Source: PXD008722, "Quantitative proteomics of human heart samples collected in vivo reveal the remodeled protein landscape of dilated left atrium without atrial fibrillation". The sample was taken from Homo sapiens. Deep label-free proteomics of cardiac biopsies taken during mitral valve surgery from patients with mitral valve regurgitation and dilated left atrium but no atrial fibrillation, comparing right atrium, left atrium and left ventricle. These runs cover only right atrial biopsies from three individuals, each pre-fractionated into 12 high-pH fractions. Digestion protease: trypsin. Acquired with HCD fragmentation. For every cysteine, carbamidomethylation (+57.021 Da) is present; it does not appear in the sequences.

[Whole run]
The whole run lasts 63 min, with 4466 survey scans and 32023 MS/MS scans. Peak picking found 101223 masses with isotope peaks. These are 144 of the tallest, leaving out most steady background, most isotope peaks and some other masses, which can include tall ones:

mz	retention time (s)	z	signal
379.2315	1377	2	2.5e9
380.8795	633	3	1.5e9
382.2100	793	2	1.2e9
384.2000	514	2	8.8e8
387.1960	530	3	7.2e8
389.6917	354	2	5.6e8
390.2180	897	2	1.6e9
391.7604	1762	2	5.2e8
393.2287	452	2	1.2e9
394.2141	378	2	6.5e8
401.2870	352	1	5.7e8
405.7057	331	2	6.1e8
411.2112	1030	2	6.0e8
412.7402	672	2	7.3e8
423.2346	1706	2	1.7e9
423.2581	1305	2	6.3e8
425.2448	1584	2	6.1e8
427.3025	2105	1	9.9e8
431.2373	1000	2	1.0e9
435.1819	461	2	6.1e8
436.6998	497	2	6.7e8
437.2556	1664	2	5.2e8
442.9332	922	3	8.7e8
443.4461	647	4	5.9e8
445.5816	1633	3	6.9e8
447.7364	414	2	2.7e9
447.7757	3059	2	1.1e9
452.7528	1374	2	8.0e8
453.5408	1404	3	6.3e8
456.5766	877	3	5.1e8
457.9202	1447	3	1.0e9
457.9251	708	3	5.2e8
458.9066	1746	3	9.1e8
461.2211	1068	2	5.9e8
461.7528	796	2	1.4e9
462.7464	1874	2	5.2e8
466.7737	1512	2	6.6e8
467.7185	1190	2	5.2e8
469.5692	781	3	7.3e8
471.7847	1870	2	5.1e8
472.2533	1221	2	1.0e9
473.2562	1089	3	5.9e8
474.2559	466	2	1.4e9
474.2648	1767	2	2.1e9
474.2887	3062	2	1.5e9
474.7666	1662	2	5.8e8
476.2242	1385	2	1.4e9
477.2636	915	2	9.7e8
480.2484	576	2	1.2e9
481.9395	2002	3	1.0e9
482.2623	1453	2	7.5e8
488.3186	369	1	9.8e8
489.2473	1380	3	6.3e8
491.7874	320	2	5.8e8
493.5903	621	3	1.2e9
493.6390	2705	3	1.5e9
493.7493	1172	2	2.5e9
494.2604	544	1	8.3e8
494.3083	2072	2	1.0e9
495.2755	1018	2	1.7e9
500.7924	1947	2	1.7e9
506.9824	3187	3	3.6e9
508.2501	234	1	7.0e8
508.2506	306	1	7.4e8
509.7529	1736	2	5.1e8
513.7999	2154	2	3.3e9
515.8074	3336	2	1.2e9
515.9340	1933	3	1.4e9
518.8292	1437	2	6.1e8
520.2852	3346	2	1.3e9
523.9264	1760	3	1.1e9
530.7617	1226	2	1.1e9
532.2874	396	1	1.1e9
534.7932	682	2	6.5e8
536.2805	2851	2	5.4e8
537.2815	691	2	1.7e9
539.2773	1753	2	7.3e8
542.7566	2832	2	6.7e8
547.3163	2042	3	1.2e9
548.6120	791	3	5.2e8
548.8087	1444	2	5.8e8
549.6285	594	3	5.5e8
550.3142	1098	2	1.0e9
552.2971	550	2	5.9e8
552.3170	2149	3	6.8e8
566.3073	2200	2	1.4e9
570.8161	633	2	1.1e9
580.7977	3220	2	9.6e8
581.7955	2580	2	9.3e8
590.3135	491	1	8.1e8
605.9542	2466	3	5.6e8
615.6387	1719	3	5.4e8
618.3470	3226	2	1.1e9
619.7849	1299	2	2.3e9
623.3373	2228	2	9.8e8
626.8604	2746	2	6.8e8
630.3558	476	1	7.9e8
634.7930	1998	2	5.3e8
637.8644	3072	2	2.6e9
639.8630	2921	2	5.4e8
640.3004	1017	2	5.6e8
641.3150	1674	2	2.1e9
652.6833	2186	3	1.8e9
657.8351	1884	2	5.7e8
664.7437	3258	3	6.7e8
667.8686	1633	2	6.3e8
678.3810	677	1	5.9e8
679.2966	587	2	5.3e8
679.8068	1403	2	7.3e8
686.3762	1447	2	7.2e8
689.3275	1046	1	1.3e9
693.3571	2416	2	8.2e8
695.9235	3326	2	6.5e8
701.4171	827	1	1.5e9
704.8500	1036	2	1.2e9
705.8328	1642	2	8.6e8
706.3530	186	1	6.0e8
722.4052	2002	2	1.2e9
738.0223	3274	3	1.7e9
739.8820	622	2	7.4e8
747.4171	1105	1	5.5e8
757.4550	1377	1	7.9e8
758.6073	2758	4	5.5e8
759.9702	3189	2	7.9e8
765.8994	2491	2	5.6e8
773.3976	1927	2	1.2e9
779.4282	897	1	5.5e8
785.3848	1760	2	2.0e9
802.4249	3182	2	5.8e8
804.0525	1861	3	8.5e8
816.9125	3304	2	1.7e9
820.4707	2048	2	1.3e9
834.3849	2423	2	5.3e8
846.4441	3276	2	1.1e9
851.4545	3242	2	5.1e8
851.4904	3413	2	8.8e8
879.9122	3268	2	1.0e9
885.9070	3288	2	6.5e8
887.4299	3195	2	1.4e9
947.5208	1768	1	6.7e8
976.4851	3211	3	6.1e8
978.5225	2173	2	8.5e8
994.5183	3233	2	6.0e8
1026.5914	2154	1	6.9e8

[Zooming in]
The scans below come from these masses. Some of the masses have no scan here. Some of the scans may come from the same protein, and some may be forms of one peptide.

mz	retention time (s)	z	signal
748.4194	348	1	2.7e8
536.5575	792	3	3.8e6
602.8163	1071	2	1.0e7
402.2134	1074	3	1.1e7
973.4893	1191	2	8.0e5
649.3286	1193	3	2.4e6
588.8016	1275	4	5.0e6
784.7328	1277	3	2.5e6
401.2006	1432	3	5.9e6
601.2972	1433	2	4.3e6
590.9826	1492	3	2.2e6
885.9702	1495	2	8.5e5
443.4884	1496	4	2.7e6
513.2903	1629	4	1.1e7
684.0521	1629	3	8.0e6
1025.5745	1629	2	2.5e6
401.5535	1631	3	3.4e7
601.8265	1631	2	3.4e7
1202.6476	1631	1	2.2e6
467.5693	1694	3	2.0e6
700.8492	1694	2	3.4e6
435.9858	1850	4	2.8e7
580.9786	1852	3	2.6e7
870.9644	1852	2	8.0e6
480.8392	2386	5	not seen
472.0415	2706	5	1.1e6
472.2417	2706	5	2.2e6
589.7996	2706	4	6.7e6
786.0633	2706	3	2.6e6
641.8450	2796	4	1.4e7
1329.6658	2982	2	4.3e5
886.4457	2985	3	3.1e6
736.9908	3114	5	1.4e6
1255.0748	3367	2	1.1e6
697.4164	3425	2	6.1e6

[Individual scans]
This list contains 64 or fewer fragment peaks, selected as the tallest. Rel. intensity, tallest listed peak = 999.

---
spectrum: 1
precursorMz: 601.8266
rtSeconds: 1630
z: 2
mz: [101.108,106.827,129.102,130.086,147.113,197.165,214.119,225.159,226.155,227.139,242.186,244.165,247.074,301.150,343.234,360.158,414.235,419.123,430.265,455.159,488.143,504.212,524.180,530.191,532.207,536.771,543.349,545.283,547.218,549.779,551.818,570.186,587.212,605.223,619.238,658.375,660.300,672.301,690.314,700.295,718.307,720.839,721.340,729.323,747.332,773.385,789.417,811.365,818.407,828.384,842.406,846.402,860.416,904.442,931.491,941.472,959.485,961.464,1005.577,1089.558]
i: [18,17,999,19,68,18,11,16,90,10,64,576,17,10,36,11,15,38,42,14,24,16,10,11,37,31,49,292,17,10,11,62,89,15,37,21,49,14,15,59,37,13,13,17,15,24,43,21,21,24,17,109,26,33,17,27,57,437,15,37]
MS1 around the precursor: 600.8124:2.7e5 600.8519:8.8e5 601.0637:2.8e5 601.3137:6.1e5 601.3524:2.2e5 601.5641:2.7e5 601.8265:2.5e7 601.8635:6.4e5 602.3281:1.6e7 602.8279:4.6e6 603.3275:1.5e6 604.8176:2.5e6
Likeliest peptide: IKGDMDISVPK (prob. 0.99)
Explained peaks:
129.102,y1-18
244.165,y2
961.464,y9
226.155,y2-18
147.113,y1
242.186,b2
959.485,b9
543.349,y5
660.300,b6
789.417,y7
430.265,y4
419.123,GDMD internal
1089.558,y10
343.234,y3
904.442,y8
536.771,y10-17(2+)
941.472,b9-18
860.416,b8
773.385,b7
658.375,y6
130.086,y1-17
101.108,immonium K
842.406,b8-18
931.491,a9
247.074,DM internal
225.159,b2-17
414.235,b4
360.158,MDI internal
301.150,KGD internal
227.139,y2-17

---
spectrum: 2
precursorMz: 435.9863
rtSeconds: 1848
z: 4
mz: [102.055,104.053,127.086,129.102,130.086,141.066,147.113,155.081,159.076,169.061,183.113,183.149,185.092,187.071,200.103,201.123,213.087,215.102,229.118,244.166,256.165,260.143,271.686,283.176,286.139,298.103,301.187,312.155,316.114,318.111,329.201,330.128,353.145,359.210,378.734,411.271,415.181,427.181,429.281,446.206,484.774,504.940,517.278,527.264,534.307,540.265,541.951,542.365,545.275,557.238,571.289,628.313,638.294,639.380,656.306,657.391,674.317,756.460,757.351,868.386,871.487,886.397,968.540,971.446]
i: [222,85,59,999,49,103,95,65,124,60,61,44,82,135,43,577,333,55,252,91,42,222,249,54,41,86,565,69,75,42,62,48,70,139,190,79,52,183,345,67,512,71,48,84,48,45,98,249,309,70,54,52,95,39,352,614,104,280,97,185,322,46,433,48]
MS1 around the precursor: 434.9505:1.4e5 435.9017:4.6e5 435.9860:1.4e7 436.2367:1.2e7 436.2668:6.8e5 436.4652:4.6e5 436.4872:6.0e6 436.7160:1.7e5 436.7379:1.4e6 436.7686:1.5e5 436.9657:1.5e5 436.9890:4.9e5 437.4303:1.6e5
Likeliest peptide: VEGEMKVPDVDIKGPK (prob. 0.99)
Explained peaks:
129.102,y1-18
657.391,y6
201.123,a2
301.187,y3
484.774,y9(2+)
968.540,y9
656.306,b6-18
429.281,y4
213.087,PD internal
871.487,y8
756.460,y7
229.118,b2
542.365,y5
271.686,y5(2+)
260.143,MK internal
102.055,immonium E
378.734,y7(2+)
427.181,PDVD internal
359.210,MKV internal
187.071,EG internal
159.076,EG-28 internal
674.317,b6
147.113,y1
244.166,y2
298.103,EGE-18 internal
104.053,immonium M
185.092,PD-28 internal
411.271,y4-18
316.114,EGE internal
504.940,y14(3+)
312.155,VPD internal
446.206,GEMK internal
155.081,GP internal
329.201,y6(2+)
169.061,EG-18 internal
127.086,GP-28 internal
215.102,DV internal
283.176,y3-18
415.181,b4
130.086,y1-17
330.128,DVD internal
534.307,y10(2+)
540.265,PDVDI internal
318.111,GEM internal
286.139,b3
639.380,y6-18

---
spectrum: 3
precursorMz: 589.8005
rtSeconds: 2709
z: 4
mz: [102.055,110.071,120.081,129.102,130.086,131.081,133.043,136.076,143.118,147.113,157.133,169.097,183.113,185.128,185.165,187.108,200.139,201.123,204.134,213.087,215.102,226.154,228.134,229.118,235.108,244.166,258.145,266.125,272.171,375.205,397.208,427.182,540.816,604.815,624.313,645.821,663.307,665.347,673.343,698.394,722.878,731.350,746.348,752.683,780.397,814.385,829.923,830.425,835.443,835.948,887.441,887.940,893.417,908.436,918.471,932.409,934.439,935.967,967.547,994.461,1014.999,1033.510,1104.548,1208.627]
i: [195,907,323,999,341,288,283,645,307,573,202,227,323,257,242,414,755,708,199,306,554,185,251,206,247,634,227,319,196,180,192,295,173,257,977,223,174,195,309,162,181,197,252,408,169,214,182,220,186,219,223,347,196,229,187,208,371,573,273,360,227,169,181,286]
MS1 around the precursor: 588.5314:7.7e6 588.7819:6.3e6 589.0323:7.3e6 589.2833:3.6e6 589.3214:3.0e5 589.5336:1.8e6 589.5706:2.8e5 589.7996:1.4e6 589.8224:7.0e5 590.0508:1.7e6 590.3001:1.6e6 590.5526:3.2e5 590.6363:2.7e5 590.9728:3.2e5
Likeliest peptide: VDISAPDVDVHGPDWHLKMPK (prob. 0.99)
Explained peaks:
129.102,y1-18
624.313,y16(3+)
110.071,immonium H
244.166,y2
147.113,y1
935.967,y16(2+)
215.102,b2
187.108,a2
887.940,y15(2+) iso1
130.086,y1-17
673.343,y11(2+)
427.182,PDVD internal
1208.627,y10
604.815,y10(2+)
1014.999,y18(2+)
887.441,y15(2+)
830.425,y14(2+) iso1
397.208,b4-18
226.154,y2-18
829.923,y14(2+)
722.878,y12(2+)
375.205,y3
663.307,PDVDVH internal
780.397,y13(2+)

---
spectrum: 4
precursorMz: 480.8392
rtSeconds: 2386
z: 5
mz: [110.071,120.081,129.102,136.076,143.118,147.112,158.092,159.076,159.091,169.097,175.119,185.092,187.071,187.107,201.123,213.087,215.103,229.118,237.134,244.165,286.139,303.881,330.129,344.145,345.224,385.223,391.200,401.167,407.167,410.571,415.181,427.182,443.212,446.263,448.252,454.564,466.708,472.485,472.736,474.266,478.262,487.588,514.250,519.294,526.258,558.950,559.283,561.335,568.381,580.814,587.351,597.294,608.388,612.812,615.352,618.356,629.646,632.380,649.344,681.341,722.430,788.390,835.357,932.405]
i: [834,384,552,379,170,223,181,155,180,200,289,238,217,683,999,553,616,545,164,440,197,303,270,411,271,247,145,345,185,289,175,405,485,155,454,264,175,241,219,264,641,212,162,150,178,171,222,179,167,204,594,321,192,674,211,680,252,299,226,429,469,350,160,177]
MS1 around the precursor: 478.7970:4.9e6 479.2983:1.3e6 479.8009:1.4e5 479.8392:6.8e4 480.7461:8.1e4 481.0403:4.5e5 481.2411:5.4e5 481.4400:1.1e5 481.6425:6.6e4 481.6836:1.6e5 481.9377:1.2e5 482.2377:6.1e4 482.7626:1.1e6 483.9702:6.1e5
Likeliest peptide: VDIDAPDVDVHGPDWHLKM(+15.99)PK (prob. 0.99)
Explained peaks:
110.071,immonium H
187.107,a2
612.812,y10(2+)
478.262,y7(2+)
215.103,b2
129.102,y1-18
443.212,b4
244.165,y2
681.341,y11(2+)
344.145,DID internal
427.182,PDVD internal
788.390,y13(2+)
597.294,y15(3+)
632.380,y5
330.129,DVD internal
454.564,y11(3+)
629.646,y16(3+)
385.223,y6(2+)
649.344,y11-64(2+)
147.112,y1
559.283,y14(3+) iso1
487.588,y12(3+)
615.352,y5-17
580.814,y10-64(2+)
407.167,HGPD internal
159.091,immonium W
415.181,DIDA internal
558.950,y14(3+)
568.381,y5-64
514.250,b5
446.263,y7-64(2+)
519.294,y4
391.200,y3

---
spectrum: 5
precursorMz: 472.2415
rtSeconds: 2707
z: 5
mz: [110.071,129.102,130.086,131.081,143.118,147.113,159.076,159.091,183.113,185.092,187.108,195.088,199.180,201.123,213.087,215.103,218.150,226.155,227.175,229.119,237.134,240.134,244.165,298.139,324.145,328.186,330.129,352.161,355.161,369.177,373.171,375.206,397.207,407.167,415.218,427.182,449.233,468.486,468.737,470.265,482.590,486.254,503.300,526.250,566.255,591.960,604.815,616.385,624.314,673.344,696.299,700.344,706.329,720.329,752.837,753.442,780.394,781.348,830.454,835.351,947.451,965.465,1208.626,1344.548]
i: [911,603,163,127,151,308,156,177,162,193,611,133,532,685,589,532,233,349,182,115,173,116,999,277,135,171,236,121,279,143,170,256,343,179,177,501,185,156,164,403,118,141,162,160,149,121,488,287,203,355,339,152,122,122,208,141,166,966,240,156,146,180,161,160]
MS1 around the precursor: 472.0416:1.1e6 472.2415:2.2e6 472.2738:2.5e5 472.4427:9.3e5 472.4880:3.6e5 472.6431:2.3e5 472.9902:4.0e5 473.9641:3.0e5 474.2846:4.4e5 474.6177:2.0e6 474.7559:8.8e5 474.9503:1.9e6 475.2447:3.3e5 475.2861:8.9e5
Likeliest peptide: VDISAPDVDVHGPDWHLKMPK as its M+1 isotope (prob. 0.99)
Explained peaks:
244.165,y2
110.071,immonium H
201.123,IS internal
187.108,a2
129.102,y1-18
213.087,PD internal
215.103,b2
427.182,PDVD internal
604.815,y10(2+)
470.265,y7(2+)
673.344,y11(2+)
226.155,y2-18
397.207,b4-18
147.113,y1
616.385,y5
375.206,y3
330.129,DVD internal
624.314,y16(3+)
185.092,PD-28 internal
449.233,y11(3+)
407.167,HGPD internal
415.218,b4
159.091,immonium W
237.134,VH internal
328.186,b3
780.394,y13(2+)
130.086,y1-17
183.113,IS-18 internal
503.300,y4
1208.626,y10
526.250,PDVDV internal
159.076,SA internal
753.442,y6
486.254,b5
324.145,WH internal
195.088,HG internal
131.081,SA-28 internal
591.960,y15(3+)
352.161,DVH internal
229.119,DI internal

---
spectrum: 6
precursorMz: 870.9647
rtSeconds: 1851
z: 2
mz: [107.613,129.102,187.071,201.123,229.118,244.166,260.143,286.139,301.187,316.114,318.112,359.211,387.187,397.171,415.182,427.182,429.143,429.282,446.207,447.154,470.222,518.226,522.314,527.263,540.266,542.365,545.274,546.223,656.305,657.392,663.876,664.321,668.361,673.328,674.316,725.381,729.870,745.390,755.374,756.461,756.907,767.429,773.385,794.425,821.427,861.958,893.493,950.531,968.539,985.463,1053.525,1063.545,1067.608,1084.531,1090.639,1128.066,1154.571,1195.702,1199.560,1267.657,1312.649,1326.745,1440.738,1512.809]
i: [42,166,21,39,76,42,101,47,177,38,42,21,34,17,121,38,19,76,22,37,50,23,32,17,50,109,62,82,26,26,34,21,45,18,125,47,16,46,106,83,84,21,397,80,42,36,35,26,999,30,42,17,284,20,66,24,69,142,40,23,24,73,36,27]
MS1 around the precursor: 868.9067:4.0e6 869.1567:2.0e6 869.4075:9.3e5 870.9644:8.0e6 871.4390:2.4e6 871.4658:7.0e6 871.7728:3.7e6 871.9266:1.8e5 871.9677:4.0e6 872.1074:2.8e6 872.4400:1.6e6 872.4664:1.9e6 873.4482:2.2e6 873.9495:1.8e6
Same neutral mass as scan 2, at another charge and at about the same time. The peaks in common include that scan's b6, y2, y3, y4, y5, y6, y7 and y9.
Likeliest peptide: VEGEMKVPDVDIKGPK (prob. 0.99)
Explained peaks:
968.539,y9
773.385,b7
1067.608,y10
301.187,y3
129.102,y1-18
1195.702,y11
674.316,b6
415.182,b4
542.365,y5
755.374,b7-18
260.143,MK internal
756.907,y14(2+)
756.461,y7
546.223,b5
429.282,y4
229.118,b2
1326.745,y12
540.266,PDVDI internal
286.139,b3
745.390,a7
668.361,PDVDIK internal
244.166,y2
318.112,GEM internal
821.427,y15(2+)
1199.560,b11
201.123,a2
316.114,EGE internal
427.182,PDVD internal
447.154,EGEM internal
1440.738,b13
861.958,parent-18(2+)
663.876,y12(2+)
387.187,a4
985.463,b9
1512.809,y14
657.392,y6
950.531,y9-18
656.305,b6-18
1312.649,b12
518.226,a5
446.207,GEMK internal
187.071,EG internal
359.211,MKV internal
1084.531,b10
397.171,b4-18

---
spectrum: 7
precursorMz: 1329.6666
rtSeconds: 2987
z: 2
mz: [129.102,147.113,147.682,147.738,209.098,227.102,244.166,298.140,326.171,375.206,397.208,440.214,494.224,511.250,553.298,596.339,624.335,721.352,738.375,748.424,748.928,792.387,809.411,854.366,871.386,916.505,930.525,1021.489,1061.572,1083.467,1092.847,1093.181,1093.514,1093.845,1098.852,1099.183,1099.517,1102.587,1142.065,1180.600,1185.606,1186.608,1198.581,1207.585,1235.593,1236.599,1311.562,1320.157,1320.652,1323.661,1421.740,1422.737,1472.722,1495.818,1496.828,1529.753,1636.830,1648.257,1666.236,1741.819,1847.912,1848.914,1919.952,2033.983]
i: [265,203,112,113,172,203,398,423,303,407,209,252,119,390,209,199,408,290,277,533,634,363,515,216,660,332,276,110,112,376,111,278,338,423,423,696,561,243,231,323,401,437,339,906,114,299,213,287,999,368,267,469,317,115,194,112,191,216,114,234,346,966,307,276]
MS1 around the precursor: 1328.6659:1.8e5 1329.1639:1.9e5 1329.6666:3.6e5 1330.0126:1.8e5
Likeliest peptide: APEVNLNAPDVDVHGPDWNLKMPK as its M+2 isotope (prob. 0.90) / APEVNLNAPDVDVHGPDWN(+0.98)LKMPK as its M+1 isotope (prob. 0.05)
Either deamidation, or the instrument picked a heavier isotope.
Explained peaks, assuming the first:
1320.652,parent-17(2+) iso1
1848.914,y16 iso1
809.411,b8
1422.737,y12 iso1
1186.608,y10 iso1
298.140,b3
624.335,b6
375.206,y3
1185.606,y10
244.166,y2
511.250,b5
792.387,b8-17
1847.912,y16
1198.581,b22-17(2+)
916.505,y7
326.171,PEV internal
1236.599,b12 iso1
721.352,b7-17
1320.157,parent-17(2+)
738.375,b7
1421.740,y12
129.102,y1-18
440.214,PEVN internal
397.208,b4
553.298,PEVNL internal
147.113,y1
596.339,a6
494.224,b5-17
1235.593,b12
1021.489,b10

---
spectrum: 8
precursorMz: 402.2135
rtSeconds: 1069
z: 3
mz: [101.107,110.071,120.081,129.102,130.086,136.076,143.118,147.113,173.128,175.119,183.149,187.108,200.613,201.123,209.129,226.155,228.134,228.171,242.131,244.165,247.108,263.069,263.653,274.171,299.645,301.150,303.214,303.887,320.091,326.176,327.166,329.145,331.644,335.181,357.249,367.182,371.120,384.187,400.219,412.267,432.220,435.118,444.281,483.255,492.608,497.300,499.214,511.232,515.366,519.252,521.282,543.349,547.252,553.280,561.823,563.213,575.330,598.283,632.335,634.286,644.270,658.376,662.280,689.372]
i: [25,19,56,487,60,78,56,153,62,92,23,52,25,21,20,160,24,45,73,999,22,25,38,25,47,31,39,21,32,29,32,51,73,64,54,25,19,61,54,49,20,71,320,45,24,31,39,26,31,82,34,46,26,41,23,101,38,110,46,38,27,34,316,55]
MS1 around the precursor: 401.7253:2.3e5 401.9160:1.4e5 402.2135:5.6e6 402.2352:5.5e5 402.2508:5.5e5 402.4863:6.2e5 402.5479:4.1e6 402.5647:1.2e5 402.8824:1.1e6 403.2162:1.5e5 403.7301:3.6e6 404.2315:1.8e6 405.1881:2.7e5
Likeliest peptide: VKGDM(+15.99)DVSLPK (prob. 0.99)
Explained peaks:
244.165,y2
129.102,y1-18
444.281,y4
662.280,b6
226.155,y2-18
147.113,y1
598.283,b6-64
331.644,b6(2+)
435.118,GDM(+15.99)D internal
173.128,SL-28 internal
130.086,y1-17
357.249,y3
400.219,b4
187.108,VS internal
543.349,y5
228.171,b2
483.255,b5-64
553.280,y10(2+)
634.286,a6
658.376,y6
521.282,y10-64(2+)
320.091,GDM(+15.99) internal
301.150,KGD internal
644.270,b6-18
547.252,b5
101.107,immonium K
263.069,DM(+15.99) internal
200.613,b4(2+)
201.123,SL internal

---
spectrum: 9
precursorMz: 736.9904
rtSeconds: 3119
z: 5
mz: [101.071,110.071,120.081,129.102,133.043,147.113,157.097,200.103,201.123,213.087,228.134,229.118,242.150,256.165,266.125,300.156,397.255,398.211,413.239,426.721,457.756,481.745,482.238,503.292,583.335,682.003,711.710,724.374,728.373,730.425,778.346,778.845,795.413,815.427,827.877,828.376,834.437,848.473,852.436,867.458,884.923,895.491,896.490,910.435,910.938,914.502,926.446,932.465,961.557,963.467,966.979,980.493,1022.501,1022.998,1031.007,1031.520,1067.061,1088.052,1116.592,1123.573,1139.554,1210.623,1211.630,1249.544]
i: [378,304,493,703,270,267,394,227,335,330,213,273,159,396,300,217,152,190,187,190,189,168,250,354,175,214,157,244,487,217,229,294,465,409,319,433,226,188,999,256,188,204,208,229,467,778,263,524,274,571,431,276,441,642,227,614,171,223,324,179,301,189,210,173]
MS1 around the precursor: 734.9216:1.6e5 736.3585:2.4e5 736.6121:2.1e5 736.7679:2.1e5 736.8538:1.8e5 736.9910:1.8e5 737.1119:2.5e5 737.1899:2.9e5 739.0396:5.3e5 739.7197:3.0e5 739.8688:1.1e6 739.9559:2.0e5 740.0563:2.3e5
Likeliest peptide: VEGDLKGPEVDIRGPQVDIDVPDVGVQGPDWHLK as its M+2 isotope (prob. 0.90)
Explained peaks:
852.436,y7
129.102,y1-18
963.467,y8-17
795.413,y6
256.165,VGV internal
101.071,immonium Q
201.123,a2
1116.592,b21(2+)
110.071,immonium H
1139.554,b11
980.493,y8
229.118,b2
147.113,y1
482.238,y8-17(2+)
724.374,y13(2+)
834.437,y7-18
426.721,y7(2+)
398.211,y6(2+)
583.335,y4
481.745,y8-18(2+)
397.255,y3

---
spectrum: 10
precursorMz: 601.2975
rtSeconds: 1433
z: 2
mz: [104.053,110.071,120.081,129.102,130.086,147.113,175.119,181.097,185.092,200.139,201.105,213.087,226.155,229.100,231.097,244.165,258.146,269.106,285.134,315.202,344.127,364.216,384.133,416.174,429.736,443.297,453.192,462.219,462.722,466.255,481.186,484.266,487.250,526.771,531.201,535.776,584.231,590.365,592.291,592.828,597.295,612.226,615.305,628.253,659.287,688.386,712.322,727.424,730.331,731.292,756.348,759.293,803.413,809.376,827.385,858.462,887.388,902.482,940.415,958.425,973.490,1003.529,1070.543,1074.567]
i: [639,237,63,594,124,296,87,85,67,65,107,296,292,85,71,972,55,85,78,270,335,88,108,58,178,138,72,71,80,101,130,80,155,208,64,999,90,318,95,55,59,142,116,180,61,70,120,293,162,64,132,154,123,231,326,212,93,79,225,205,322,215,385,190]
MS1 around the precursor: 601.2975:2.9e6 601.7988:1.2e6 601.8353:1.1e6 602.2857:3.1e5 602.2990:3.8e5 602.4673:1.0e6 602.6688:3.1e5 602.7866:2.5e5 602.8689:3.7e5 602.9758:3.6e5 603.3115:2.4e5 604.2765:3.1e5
Likeliest peptide: MPDMHFKAPK (prob. 0.99)
Explained peaks:
535.776,y9(2+)
244.165,y2
104.053,immonium M
129.102,y1-18
1070.543,y9
344.127,b3
973.490,y8
590.365,y5
147.113,y1
213.087,PD internal
727.424,y6
226.155,y2-18
315.202,y3
110.071,immonium H
940.415,b8-18
858.462,y7
526.771,y9-18(2+)
958.425,b8
628.253,PDMHF internal
429.736,y7(2+)
487.250,y8(2+)
759.293,b6
612.226,b5
443.297,y4
756.348,PDMHFK internal
481.186,PDMH internal
130.086,y1-17
384.133,DMH internal
201.105,a2
592.291,parent-18(2+)
887.388,b7
584.231,a5
364.216,y6(2+)
229.100,b2
269.106,MH internal
484.266,HFKA internal
285.134,HF internal
185.092,PD-28 internal
200.139,KA internal
531.201,DMHF internal
120.081,immonium F
416.174,MHF internal

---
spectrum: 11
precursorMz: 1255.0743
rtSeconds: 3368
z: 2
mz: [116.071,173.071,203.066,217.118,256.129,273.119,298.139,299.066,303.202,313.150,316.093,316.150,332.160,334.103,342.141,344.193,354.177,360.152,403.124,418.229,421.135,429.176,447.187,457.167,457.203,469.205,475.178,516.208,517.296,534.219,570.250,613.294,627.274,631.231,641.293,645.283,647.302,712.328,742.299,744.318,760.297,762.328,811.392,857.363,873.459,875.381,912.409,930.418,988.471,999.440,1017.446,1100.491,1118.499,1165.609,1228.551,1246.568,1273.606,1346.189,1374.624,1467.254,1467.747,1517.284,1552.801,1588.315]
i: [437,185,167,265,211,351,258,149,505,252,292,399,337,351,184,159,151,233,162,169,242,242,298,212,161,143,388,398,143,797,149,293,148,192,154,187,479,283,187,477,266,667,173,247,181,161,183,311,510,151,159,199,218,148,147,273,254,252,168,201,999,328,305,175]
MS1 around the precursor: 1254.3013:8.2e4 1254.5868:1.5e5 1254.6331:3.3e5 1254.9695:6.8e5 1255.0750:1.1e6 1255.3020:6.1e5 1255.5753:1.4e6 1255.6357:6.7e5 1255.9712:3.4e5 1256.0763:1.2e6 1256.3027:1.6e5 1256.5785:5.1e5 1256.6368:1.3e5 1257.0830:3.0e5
Likeliest peptide: unidentified

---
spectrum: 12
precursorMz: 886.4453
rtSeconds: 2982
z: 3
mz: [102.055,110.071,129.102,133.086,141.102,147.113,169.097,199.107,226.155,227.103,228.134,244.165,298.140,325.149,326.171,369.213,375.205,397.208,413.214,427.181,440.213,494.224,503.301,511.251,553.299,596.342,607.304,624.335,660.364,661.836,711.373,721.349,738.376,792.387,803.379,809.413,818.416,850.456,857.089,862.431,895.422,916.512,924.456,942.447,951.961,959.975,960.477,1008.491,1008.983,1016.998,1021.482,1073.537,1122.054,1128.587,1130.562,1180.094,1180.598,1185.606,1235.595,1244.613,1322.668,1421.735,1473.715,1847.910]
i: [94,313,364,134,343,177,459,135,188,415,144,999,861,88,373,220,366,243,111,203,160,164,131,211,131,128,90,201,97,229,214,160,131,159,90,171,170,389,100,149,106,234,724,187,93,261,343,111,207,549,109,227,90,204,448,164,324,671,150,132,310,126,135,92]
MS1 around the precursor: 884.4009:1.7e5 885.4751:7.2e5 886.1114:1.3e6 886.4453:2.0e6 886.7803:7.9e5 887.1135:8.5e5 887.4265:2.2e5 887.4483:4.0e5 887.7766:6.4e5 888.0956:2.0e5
Likeliest peptide: APEVNLNAPDVDVHGPDWNLKMPK as its M+1 isotope (prob. 0.99)
Explained peaks:
244.165,y2
298.140,b3
924.456,y16(2+)
1185.606,y10
1016.998,y18(2+)
169.097,b2
1130.562,y20(2+)
227.103,PE internal
326.171,PEV internal
375.205,y3
129.102,y1-18
141.102,a2
960.477,y17(2+) iso1
1180.598,y21(2+) iso1
110.071,immonium H
1322.668,y11
959.975,y17(2+)
397.208,b4
916.512,y7
661.836,y11(2+)
1073.537,y19(2+)
369.213,a4
711.373,y12(2+)
511.251,b5
1128.587,y9
427.181,PDVD internal
624.335,b6
226.155,y2-18
147.113,y1
809.413,b8
818.416,y14(2+)
494.224,b5-17
1180.094,y21(2+)
721.349,b7-17
440.213,PEVN internal
792.387,b8-17
1235.595,b12
862.431,y23(3+)
228.134,NL internal
199.107,PE-28 internal
1244.613,y22(2+)
553.299,PEVNL internal
738.376,b7
503.301,y4
596.342,a6
1421.735,y12
413.214,NLNA internal
1008.491,y18-17(2+)
102.055,immonium E
1847.910,y16
1122.054,y20-17(2+)
607.304,b6-17

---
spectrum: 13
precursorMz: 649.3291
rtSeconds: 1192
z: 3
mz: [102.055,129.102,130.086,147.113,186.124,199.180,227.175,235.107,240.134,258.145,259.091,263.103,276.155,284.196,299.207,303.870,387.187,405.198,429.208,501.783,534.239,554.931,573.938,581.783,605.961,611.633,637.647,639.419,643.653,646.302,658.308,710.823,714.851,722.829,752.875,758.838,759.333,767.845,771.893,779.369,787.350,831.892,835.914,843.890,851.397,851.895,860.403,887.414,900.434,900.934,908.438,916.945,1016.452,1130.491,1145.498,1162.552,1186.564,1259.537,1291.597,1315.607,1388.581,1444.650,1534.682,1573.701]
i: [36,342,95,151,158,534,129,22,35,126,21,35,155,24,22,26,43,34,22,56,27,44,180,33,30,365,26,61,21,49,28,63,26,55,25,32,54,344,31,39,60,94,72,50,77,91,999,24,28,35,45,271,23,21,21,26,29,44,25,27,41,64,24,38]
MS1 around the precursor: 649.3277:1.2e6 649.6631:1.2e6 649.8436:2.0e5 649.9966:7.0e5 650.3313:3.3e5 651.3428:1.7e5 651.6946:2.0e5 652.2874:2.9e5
Likeliest peptide: ILGKNEETLREEEEEK (prob. 0.99)
Explained peaks:
860.403,y14(2+)
199.180,a2
611.633,y15(3+)
767.845,y12(2+)
129.102,y1-18
916.945,y15(2+)
573.938,y14(3+)
186.124,GK internal
276.155,y2
147.113,y1
227.175,b2
258.145,y2-18
130.086,y1-17
831.892,y13(2+)
851.895,y14-17(2+)
851.397,y14-18(2+)
835.914,b14(2+)
710.823,y11(2+)
759.333,y12-17(2+)
646.302,y10(2+)
908.438,y15-17(2+)
554.931,y13(3+)
387.187,y3-18
102.055,immonium E
900.934,b15(2+) iso1
405.198,y3
581.783,y9(2+)
758.838,y12-18(2+)
900.434,b15(2+)
534.239,y4
1162.552,y9
1291.597,y10
1534.682,y12
284.196,b3
299.207,LGK internal
429.208,GKNE internal
643.653,parent-17(3+)
259.091,EE internal

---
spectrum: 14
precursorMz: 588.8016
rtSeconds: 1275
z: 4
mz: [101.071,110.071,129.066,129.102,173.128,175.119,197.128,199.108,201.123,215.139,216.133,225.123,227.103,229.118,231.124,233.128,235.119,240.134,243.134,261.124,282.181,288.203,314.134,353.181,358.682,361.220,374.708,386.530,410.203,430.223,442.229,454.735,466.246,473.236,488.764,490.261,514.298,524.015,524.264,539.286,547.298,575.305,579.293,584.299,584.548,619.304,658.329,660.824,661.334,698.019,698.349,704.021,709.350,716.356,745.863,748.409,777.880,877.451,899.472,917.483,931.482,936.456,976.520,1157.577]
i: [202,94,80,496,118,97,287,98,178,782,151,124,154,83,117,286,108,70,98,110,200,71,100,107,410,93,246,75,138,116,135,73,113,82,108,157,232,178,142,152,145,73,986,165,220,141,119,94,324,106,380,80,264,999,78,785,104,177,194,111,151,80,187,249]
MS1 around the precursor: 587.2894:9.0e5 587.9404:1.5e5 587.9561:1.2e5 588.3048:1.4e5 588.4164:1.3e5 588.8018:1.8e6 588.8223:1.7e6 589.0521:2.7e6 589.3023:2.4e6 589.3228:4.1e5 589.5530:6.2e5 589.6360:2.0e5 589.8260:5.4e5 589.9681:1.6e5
Likeliest peptide: EIQGIEKHPYPESKPEEVSR (prob. 0.99)
Explained peaks:
716.356,y6
579.293,y10(2+)
215.139,a2
358.682,y6(2+)
698.349,y6-18
661.334,y17(3+)
233.128,PY-28 internal
709.350,y12(2+)
1157.577,y10
584.548,parent-17(4+)
101.071,immonium Q
201.123,EV-28 internal
584.299,parent-18(4+)
490.261,y4
227.103,PE internal
216.133,SK internal
931.482,y8
619.304,y5
410.203,b4-18
442.229,PESK internal
225.123,b2-18
466.246,y8(2+)
917.483,b8-18
261.124,PY internal
235.119,HP internal
353.181,b3-18
777.880,y13(2+)
314.134,PES internal
243.134,b2
199.108,PE-28 internal
175.119,y1
660.824,y11(2+)
110.071,immonium H
361.220,y3
229.118,EV internal
473.236,y12(3+)
704.021,y18(3+)
745.863,b13-18(2+)
386.530,y10(3+)

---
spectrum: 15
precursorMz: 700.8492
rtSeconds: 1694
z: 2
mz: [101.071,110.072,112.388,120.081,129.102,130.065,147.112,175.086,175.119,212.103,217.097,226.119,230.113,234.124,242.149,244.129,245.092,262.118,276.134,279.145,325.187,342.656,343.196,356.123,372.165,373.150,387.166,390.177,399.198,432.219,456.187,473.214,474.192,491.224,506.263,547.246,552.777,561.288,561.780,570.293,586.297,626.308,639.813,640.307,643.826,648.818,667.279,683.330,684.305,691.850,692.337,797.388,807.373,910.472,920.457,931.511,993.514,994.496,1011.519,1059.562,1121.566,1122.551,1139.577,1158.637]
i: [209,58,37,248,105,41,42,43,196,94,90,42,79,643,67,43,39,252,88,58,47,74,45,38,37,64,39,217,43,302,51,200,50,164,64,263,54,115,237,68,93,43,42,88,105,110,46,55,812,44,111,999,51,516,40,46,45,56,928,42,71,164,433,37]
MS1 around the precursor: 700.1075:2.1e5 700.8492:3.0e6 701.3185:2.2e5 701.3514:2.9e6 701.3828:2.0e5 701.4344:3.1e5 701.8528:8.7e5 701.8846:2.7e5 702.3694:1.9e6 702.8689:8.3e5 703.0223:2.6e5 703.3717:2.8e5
Likeliest peptide: NFQTILHDQER (prob. 0.99)
Explained peaks:
797.388,y6
1011.519,y8
684.305,y5
234.124,a2
910.472,y7
1139.577,y9
432.219,y3
547.246,y4
262.118,b2
120.081,immonium F
561.780,y9-17(2+)
390.177,b3
101.071,immonium Q
473.214,b4-18
175.119,y1
1122.551,y9-17
491.224,b4
561.288,y9-18(2+)
692.337,parent-17(2+)
643.826,y10(2+)
212.103,QT-18 internal
586.297,b5-18
276.134,FQ internal
230.113,QT internal
342.656,y5(2+)
1121.566,y9-18
570.293,y9(2+)
373.150,b3-17
506.263,y8(2+)
110.072,immonium H
994.496,y8-17
667.279,y5-17
993.514,y8-18
691.850,parent-18(2+)
399.198,y6(2+)
245.092,b2-17
372.165,b3-18
Further peaks fit a co-eluting peptide: DKVQAGDVITIDK, charge 2, m/z 701.38; its peaks: y1 147.112, b2 244.129, b3 343.196, y9 931.511, y10 1059.562, y11 1158.637

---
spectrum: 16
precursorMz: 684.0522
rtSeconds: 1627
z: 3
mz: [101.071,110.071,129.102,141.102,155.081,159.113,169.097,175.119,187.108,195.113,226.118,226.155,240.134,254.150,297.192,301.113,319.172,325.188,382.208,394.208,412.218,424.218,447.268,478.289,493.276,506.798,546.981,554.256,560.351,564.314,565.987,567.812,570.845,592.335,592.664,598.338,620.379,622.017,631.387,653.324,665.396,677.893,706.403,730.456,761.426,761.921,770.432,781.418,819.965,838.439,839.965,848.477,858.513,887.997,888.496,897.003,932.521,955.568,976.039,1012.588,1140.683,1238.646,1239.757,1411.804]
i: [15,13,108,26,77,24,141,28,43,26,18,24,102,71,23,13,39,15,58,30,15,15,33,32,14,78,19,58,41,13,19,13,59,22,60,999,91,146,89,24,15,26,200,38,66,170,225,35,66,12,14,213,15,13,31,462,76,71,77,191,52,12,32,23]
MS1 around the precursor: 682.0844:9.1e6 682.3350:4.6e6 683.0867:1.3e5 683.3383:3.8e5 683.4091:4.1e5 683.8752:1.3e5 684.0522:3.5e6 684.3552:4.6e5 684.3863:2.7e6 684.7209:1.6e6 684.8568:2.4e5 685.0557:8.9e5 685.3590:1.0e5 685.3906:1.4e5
Likeliest peptide: VSAPGVQGDVKGPQVALKGSR (prob. 0.99)
Explained peaks:
598.338,y18(3+)
897.003,y18(2+)
770.432,y15(2+)
848.477,y17(2+)
706.403,y14(2+)
1012.588,y10
761.921,y15-17(2+)
622.017,y19(3+)
169.097,b2-18
240.134,b3-18
620.379,y12(2+)
631.387,y6
506.798,y10(2+)
976.039,y20(2+)
155.081,PG internal
932.521,y19(2+)
254.150,PGV internal
955.568,y9
819.965,y16(2+)
761.426,y15-18(2+)
570.845,y11(2+)
554.256,PGVQGD internal
382.208,PGVQ internal
1140.683,y11
187.108,b2
560.351,y5
319.172,y3
730.456,y7
447.268,y4
478.289,y9(2+)
1239.757,y12
888.496,y18-17(2+)
394.208,b5-18
175.119,y1
677.893,y13(2+)
159.113,a2
1411.804,y14
226.118,PQ internal
325.188,PQV internal
412.218,b5
858.513,y8
101.071,immonium Q
493.276,b6-18
839.965,y17-17(2+)
887.997,y18-18(2+)
301.113,QGD internal

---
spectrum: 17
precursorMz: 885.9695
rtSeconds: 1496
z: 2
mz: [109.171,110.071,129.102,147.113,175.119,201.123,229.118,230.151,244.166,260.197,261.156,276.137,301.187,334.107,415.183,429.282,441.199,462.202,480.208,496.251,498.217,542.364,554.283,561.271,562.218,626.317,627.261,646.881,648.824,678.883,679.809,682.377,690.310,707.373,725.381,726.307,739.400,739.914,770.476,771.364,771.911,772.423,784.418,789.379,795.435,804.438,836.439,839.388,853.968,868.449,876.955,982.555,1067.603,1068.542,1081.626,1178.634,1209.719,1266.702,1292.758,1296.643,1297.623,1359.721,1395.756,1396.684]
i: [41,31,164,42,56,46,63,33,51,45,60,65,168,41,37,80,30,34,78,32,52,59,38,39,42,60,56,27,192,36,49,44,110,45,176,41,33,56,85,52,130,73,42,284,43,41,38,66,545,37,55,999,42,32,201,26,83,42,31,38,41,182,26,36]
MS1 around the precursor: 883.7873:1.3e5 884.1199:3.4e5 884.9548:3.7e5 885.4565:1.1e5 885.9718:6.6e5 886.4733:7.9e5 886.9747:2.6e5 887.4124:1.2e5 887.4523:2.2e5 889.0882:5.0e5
Likeliest peptide: VEGEM(+15.99)KVPDVEIKGPK (prob. 0.99)
Explained peaks:
982.555,y9
853.968,parent-64(2+)
789.379,b7
1081.626,y10
725.381,b7-64
301.187,y3
129.102,y1-18
771.911,y14(2+)
690.310,b6
770.476,y7
1209.719,y11
429.282,y4
276.137,M(+15.99)K internal
229.118,b2
626.317,b6-64
542.364,y5
739.914,y14-64(2+)
876.955,parent-18(2+)
498.217,b5-64
771.364,b7-18
244.166,y2
201.123,a2
682.377,PDVEIK internal
562.218,b5
147.113,y1
334.107,GEM(+15.99) internal
804.438,y15-64(2+)
554.283,PDVEI internal
836.439,y15(2+)
415.183,b4
678.883,y12(2+)
462.202,GEM(+15.99)K internal
1292.758,y12-64
441.199,PDVE internal
646.881,y12-64(2+)

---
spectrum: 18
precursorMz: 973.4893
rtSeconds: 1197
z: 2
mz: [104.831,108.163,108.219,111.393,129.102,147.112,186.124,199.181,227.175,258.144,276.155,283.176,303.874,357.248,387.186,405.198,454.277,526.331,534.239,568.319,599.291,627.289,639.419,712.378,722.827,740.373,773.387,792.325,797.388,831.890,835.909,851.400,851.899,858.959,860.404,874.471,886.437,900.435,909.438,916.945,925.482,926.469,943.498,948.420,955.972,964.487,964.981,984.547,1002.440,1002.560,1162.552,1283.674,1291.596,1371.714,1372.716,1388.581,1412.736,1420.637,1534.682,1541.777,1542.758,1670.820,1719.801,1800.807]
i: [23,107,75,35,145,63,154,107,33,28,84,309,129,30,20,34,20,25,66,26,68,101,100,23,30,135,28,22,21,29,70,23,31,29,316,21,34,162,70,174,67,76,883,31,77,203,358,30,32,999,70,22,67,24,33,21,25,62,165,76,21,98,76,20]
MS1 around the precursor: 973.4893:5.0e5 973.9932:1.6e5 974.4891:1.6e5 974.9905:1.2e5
Same neutral mass as scan 13, at another charge and at about the same time. The peaks in common include scan 13's y3, y4, y9, y10, y12, y13(2+), y14(2+) and y15(2+).
Likeliest peptide: ILGKNEETLREEEEEK (prob. 0.99)
Explained peaks:
964.981,parent-17(2+)
860.404,y14(2+)
964.487,parent-18(2+)
916.945,y15(2+)
1534.682,y12
900.435,b15(2+)
129.102,y1-18
199.181,a2
1670.820,b14
276.155,y2
1541.777,b13
1719.801,y14
1162.552,y9
835.909,b14(2+)
1291.596,y10
534.239,y4
147.112,y1
1420.637,y11
405.198,y3
227.175,b2
948.420,y7
851.899,y14-17(2+)
831.890,y13(2+)
258.144,y2-18
526.331,b5
1412.736,b12
851.400,y14-18(2+)
792.325,y6
387.186,y3-18

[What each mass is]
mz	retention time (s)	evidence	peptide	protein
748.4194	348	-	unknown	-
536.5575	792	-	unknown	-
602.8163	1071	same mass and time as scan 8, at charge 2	VKGDM(+15.99)DVSLPK	AHNAK
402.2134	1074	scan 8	VKGDM(+15.99)DVSLPK	AHNAK
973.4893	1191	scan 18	ILGKNEETLREEEEEK	MRPS25
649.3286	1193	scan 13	ILGKNEETLREEEEEK	MRPS25
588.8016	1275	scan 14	EIQGIEKHPYPESKPEEVSR	PPP1R3A
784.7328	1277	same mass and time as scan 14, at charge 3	EIQGIEKHPYPESKPEEVSR	PPP1R3A
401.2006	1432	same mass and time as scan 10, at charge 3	MPDMHFKAPK	AHNAK
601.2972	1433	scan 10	MPDMHFKAPK	AHNAK
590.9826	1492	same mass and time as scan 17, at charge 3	VEGEM(+15.99)KVPDVEIKGPK	AHNAK
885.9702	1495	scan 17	VEGEM(+15.99)KVPDVEIKGPK	AHNAK
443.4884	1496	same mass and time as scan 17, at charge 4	VEGEM(+15.99)KVPDVEIKGPK	AHNAK
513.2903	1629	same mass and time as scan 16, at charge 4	VSAPGVQGDVKGPQVALKGSR	AHNAK
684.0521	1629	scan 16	VSAPGVQGDVKGPQVALKGSR	AHNAK
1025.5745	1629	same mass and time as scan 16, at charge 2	VSAPGVQGDVKGPQVALKGSR	AHNAK
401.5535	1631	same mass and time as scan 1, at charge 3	IKGDMDISVPK	AHNAK
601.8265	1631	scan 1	IKGDMDISVPK	AHNAK
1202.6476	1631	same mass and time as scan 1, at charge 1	IKGDMDISVPK	AHNAK
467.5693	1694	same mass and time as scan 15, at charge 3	NFQTILHDQER	PPP1R3A
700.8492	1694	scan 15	NFQTILHDQER	PPP1R3A
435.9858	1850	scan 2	VEGEMKVPDVDIKGPK	AHNAK
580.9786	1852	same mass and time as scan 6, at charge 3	VEGEMKVPDVDIKGPK	AHNAK
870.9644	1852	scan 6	VEGEMKVPDVDIKGPK	AHNAK
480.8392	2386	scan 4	VDIDAPDVDVHGPDWHLKM(+15.99)PK	AHNAK
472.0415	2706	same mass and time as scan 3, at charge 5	VDISAPDVDVHGPDWHLKMPK	AHNAK
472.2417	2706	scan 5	VDISAPDVDVHGPDWHLKMPK as its M+1 isotope	AHNAK
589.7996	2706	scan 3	VDISAPDVDVHGPDWHLKMPK	AHNAK
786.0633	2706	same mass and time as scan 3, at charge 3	VDISAPDVDVHGPDWHLKMPK	AHNAK
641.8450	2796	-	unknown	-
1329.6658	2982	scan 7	APEVNLNAPDVDVHGPDWNLKMPK as its M+2 isotope	AHNAK
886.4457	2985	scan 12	APEVNLNAPDVDVHGPDWNLKMPK as its M+1 isotope	AHNAK
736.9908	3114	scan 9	VEGDLKGPEVDIRGPQVDIDVPDVGVQGPDWHLK as its M+2 isotope	AHNAK
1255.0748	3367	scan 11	unknown	-
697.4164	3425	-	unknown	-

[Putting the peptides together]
- Scans 1, 2, 3, 4, 5, 6, 7, 8, 9, 10, 12, 16 and 17: 10 peptides of Neuroblast differentiation-associated protein AHNAK (AHNAK, Q09666). These scans cover residues 520-540, 731-751, 1220-1235, 1348-1384, 1912-1921, 2988-3021, 3105-3115, 3453-3476 and 4533-4543 of its 5890 residues.
- Scans 14 and 15: 2 peptides of Protein phosphatase 1 regulatory subunit 3A (PPP1R3A, Q16821). These scans cover residues 533-543 and 959-978 of its 1122 residues.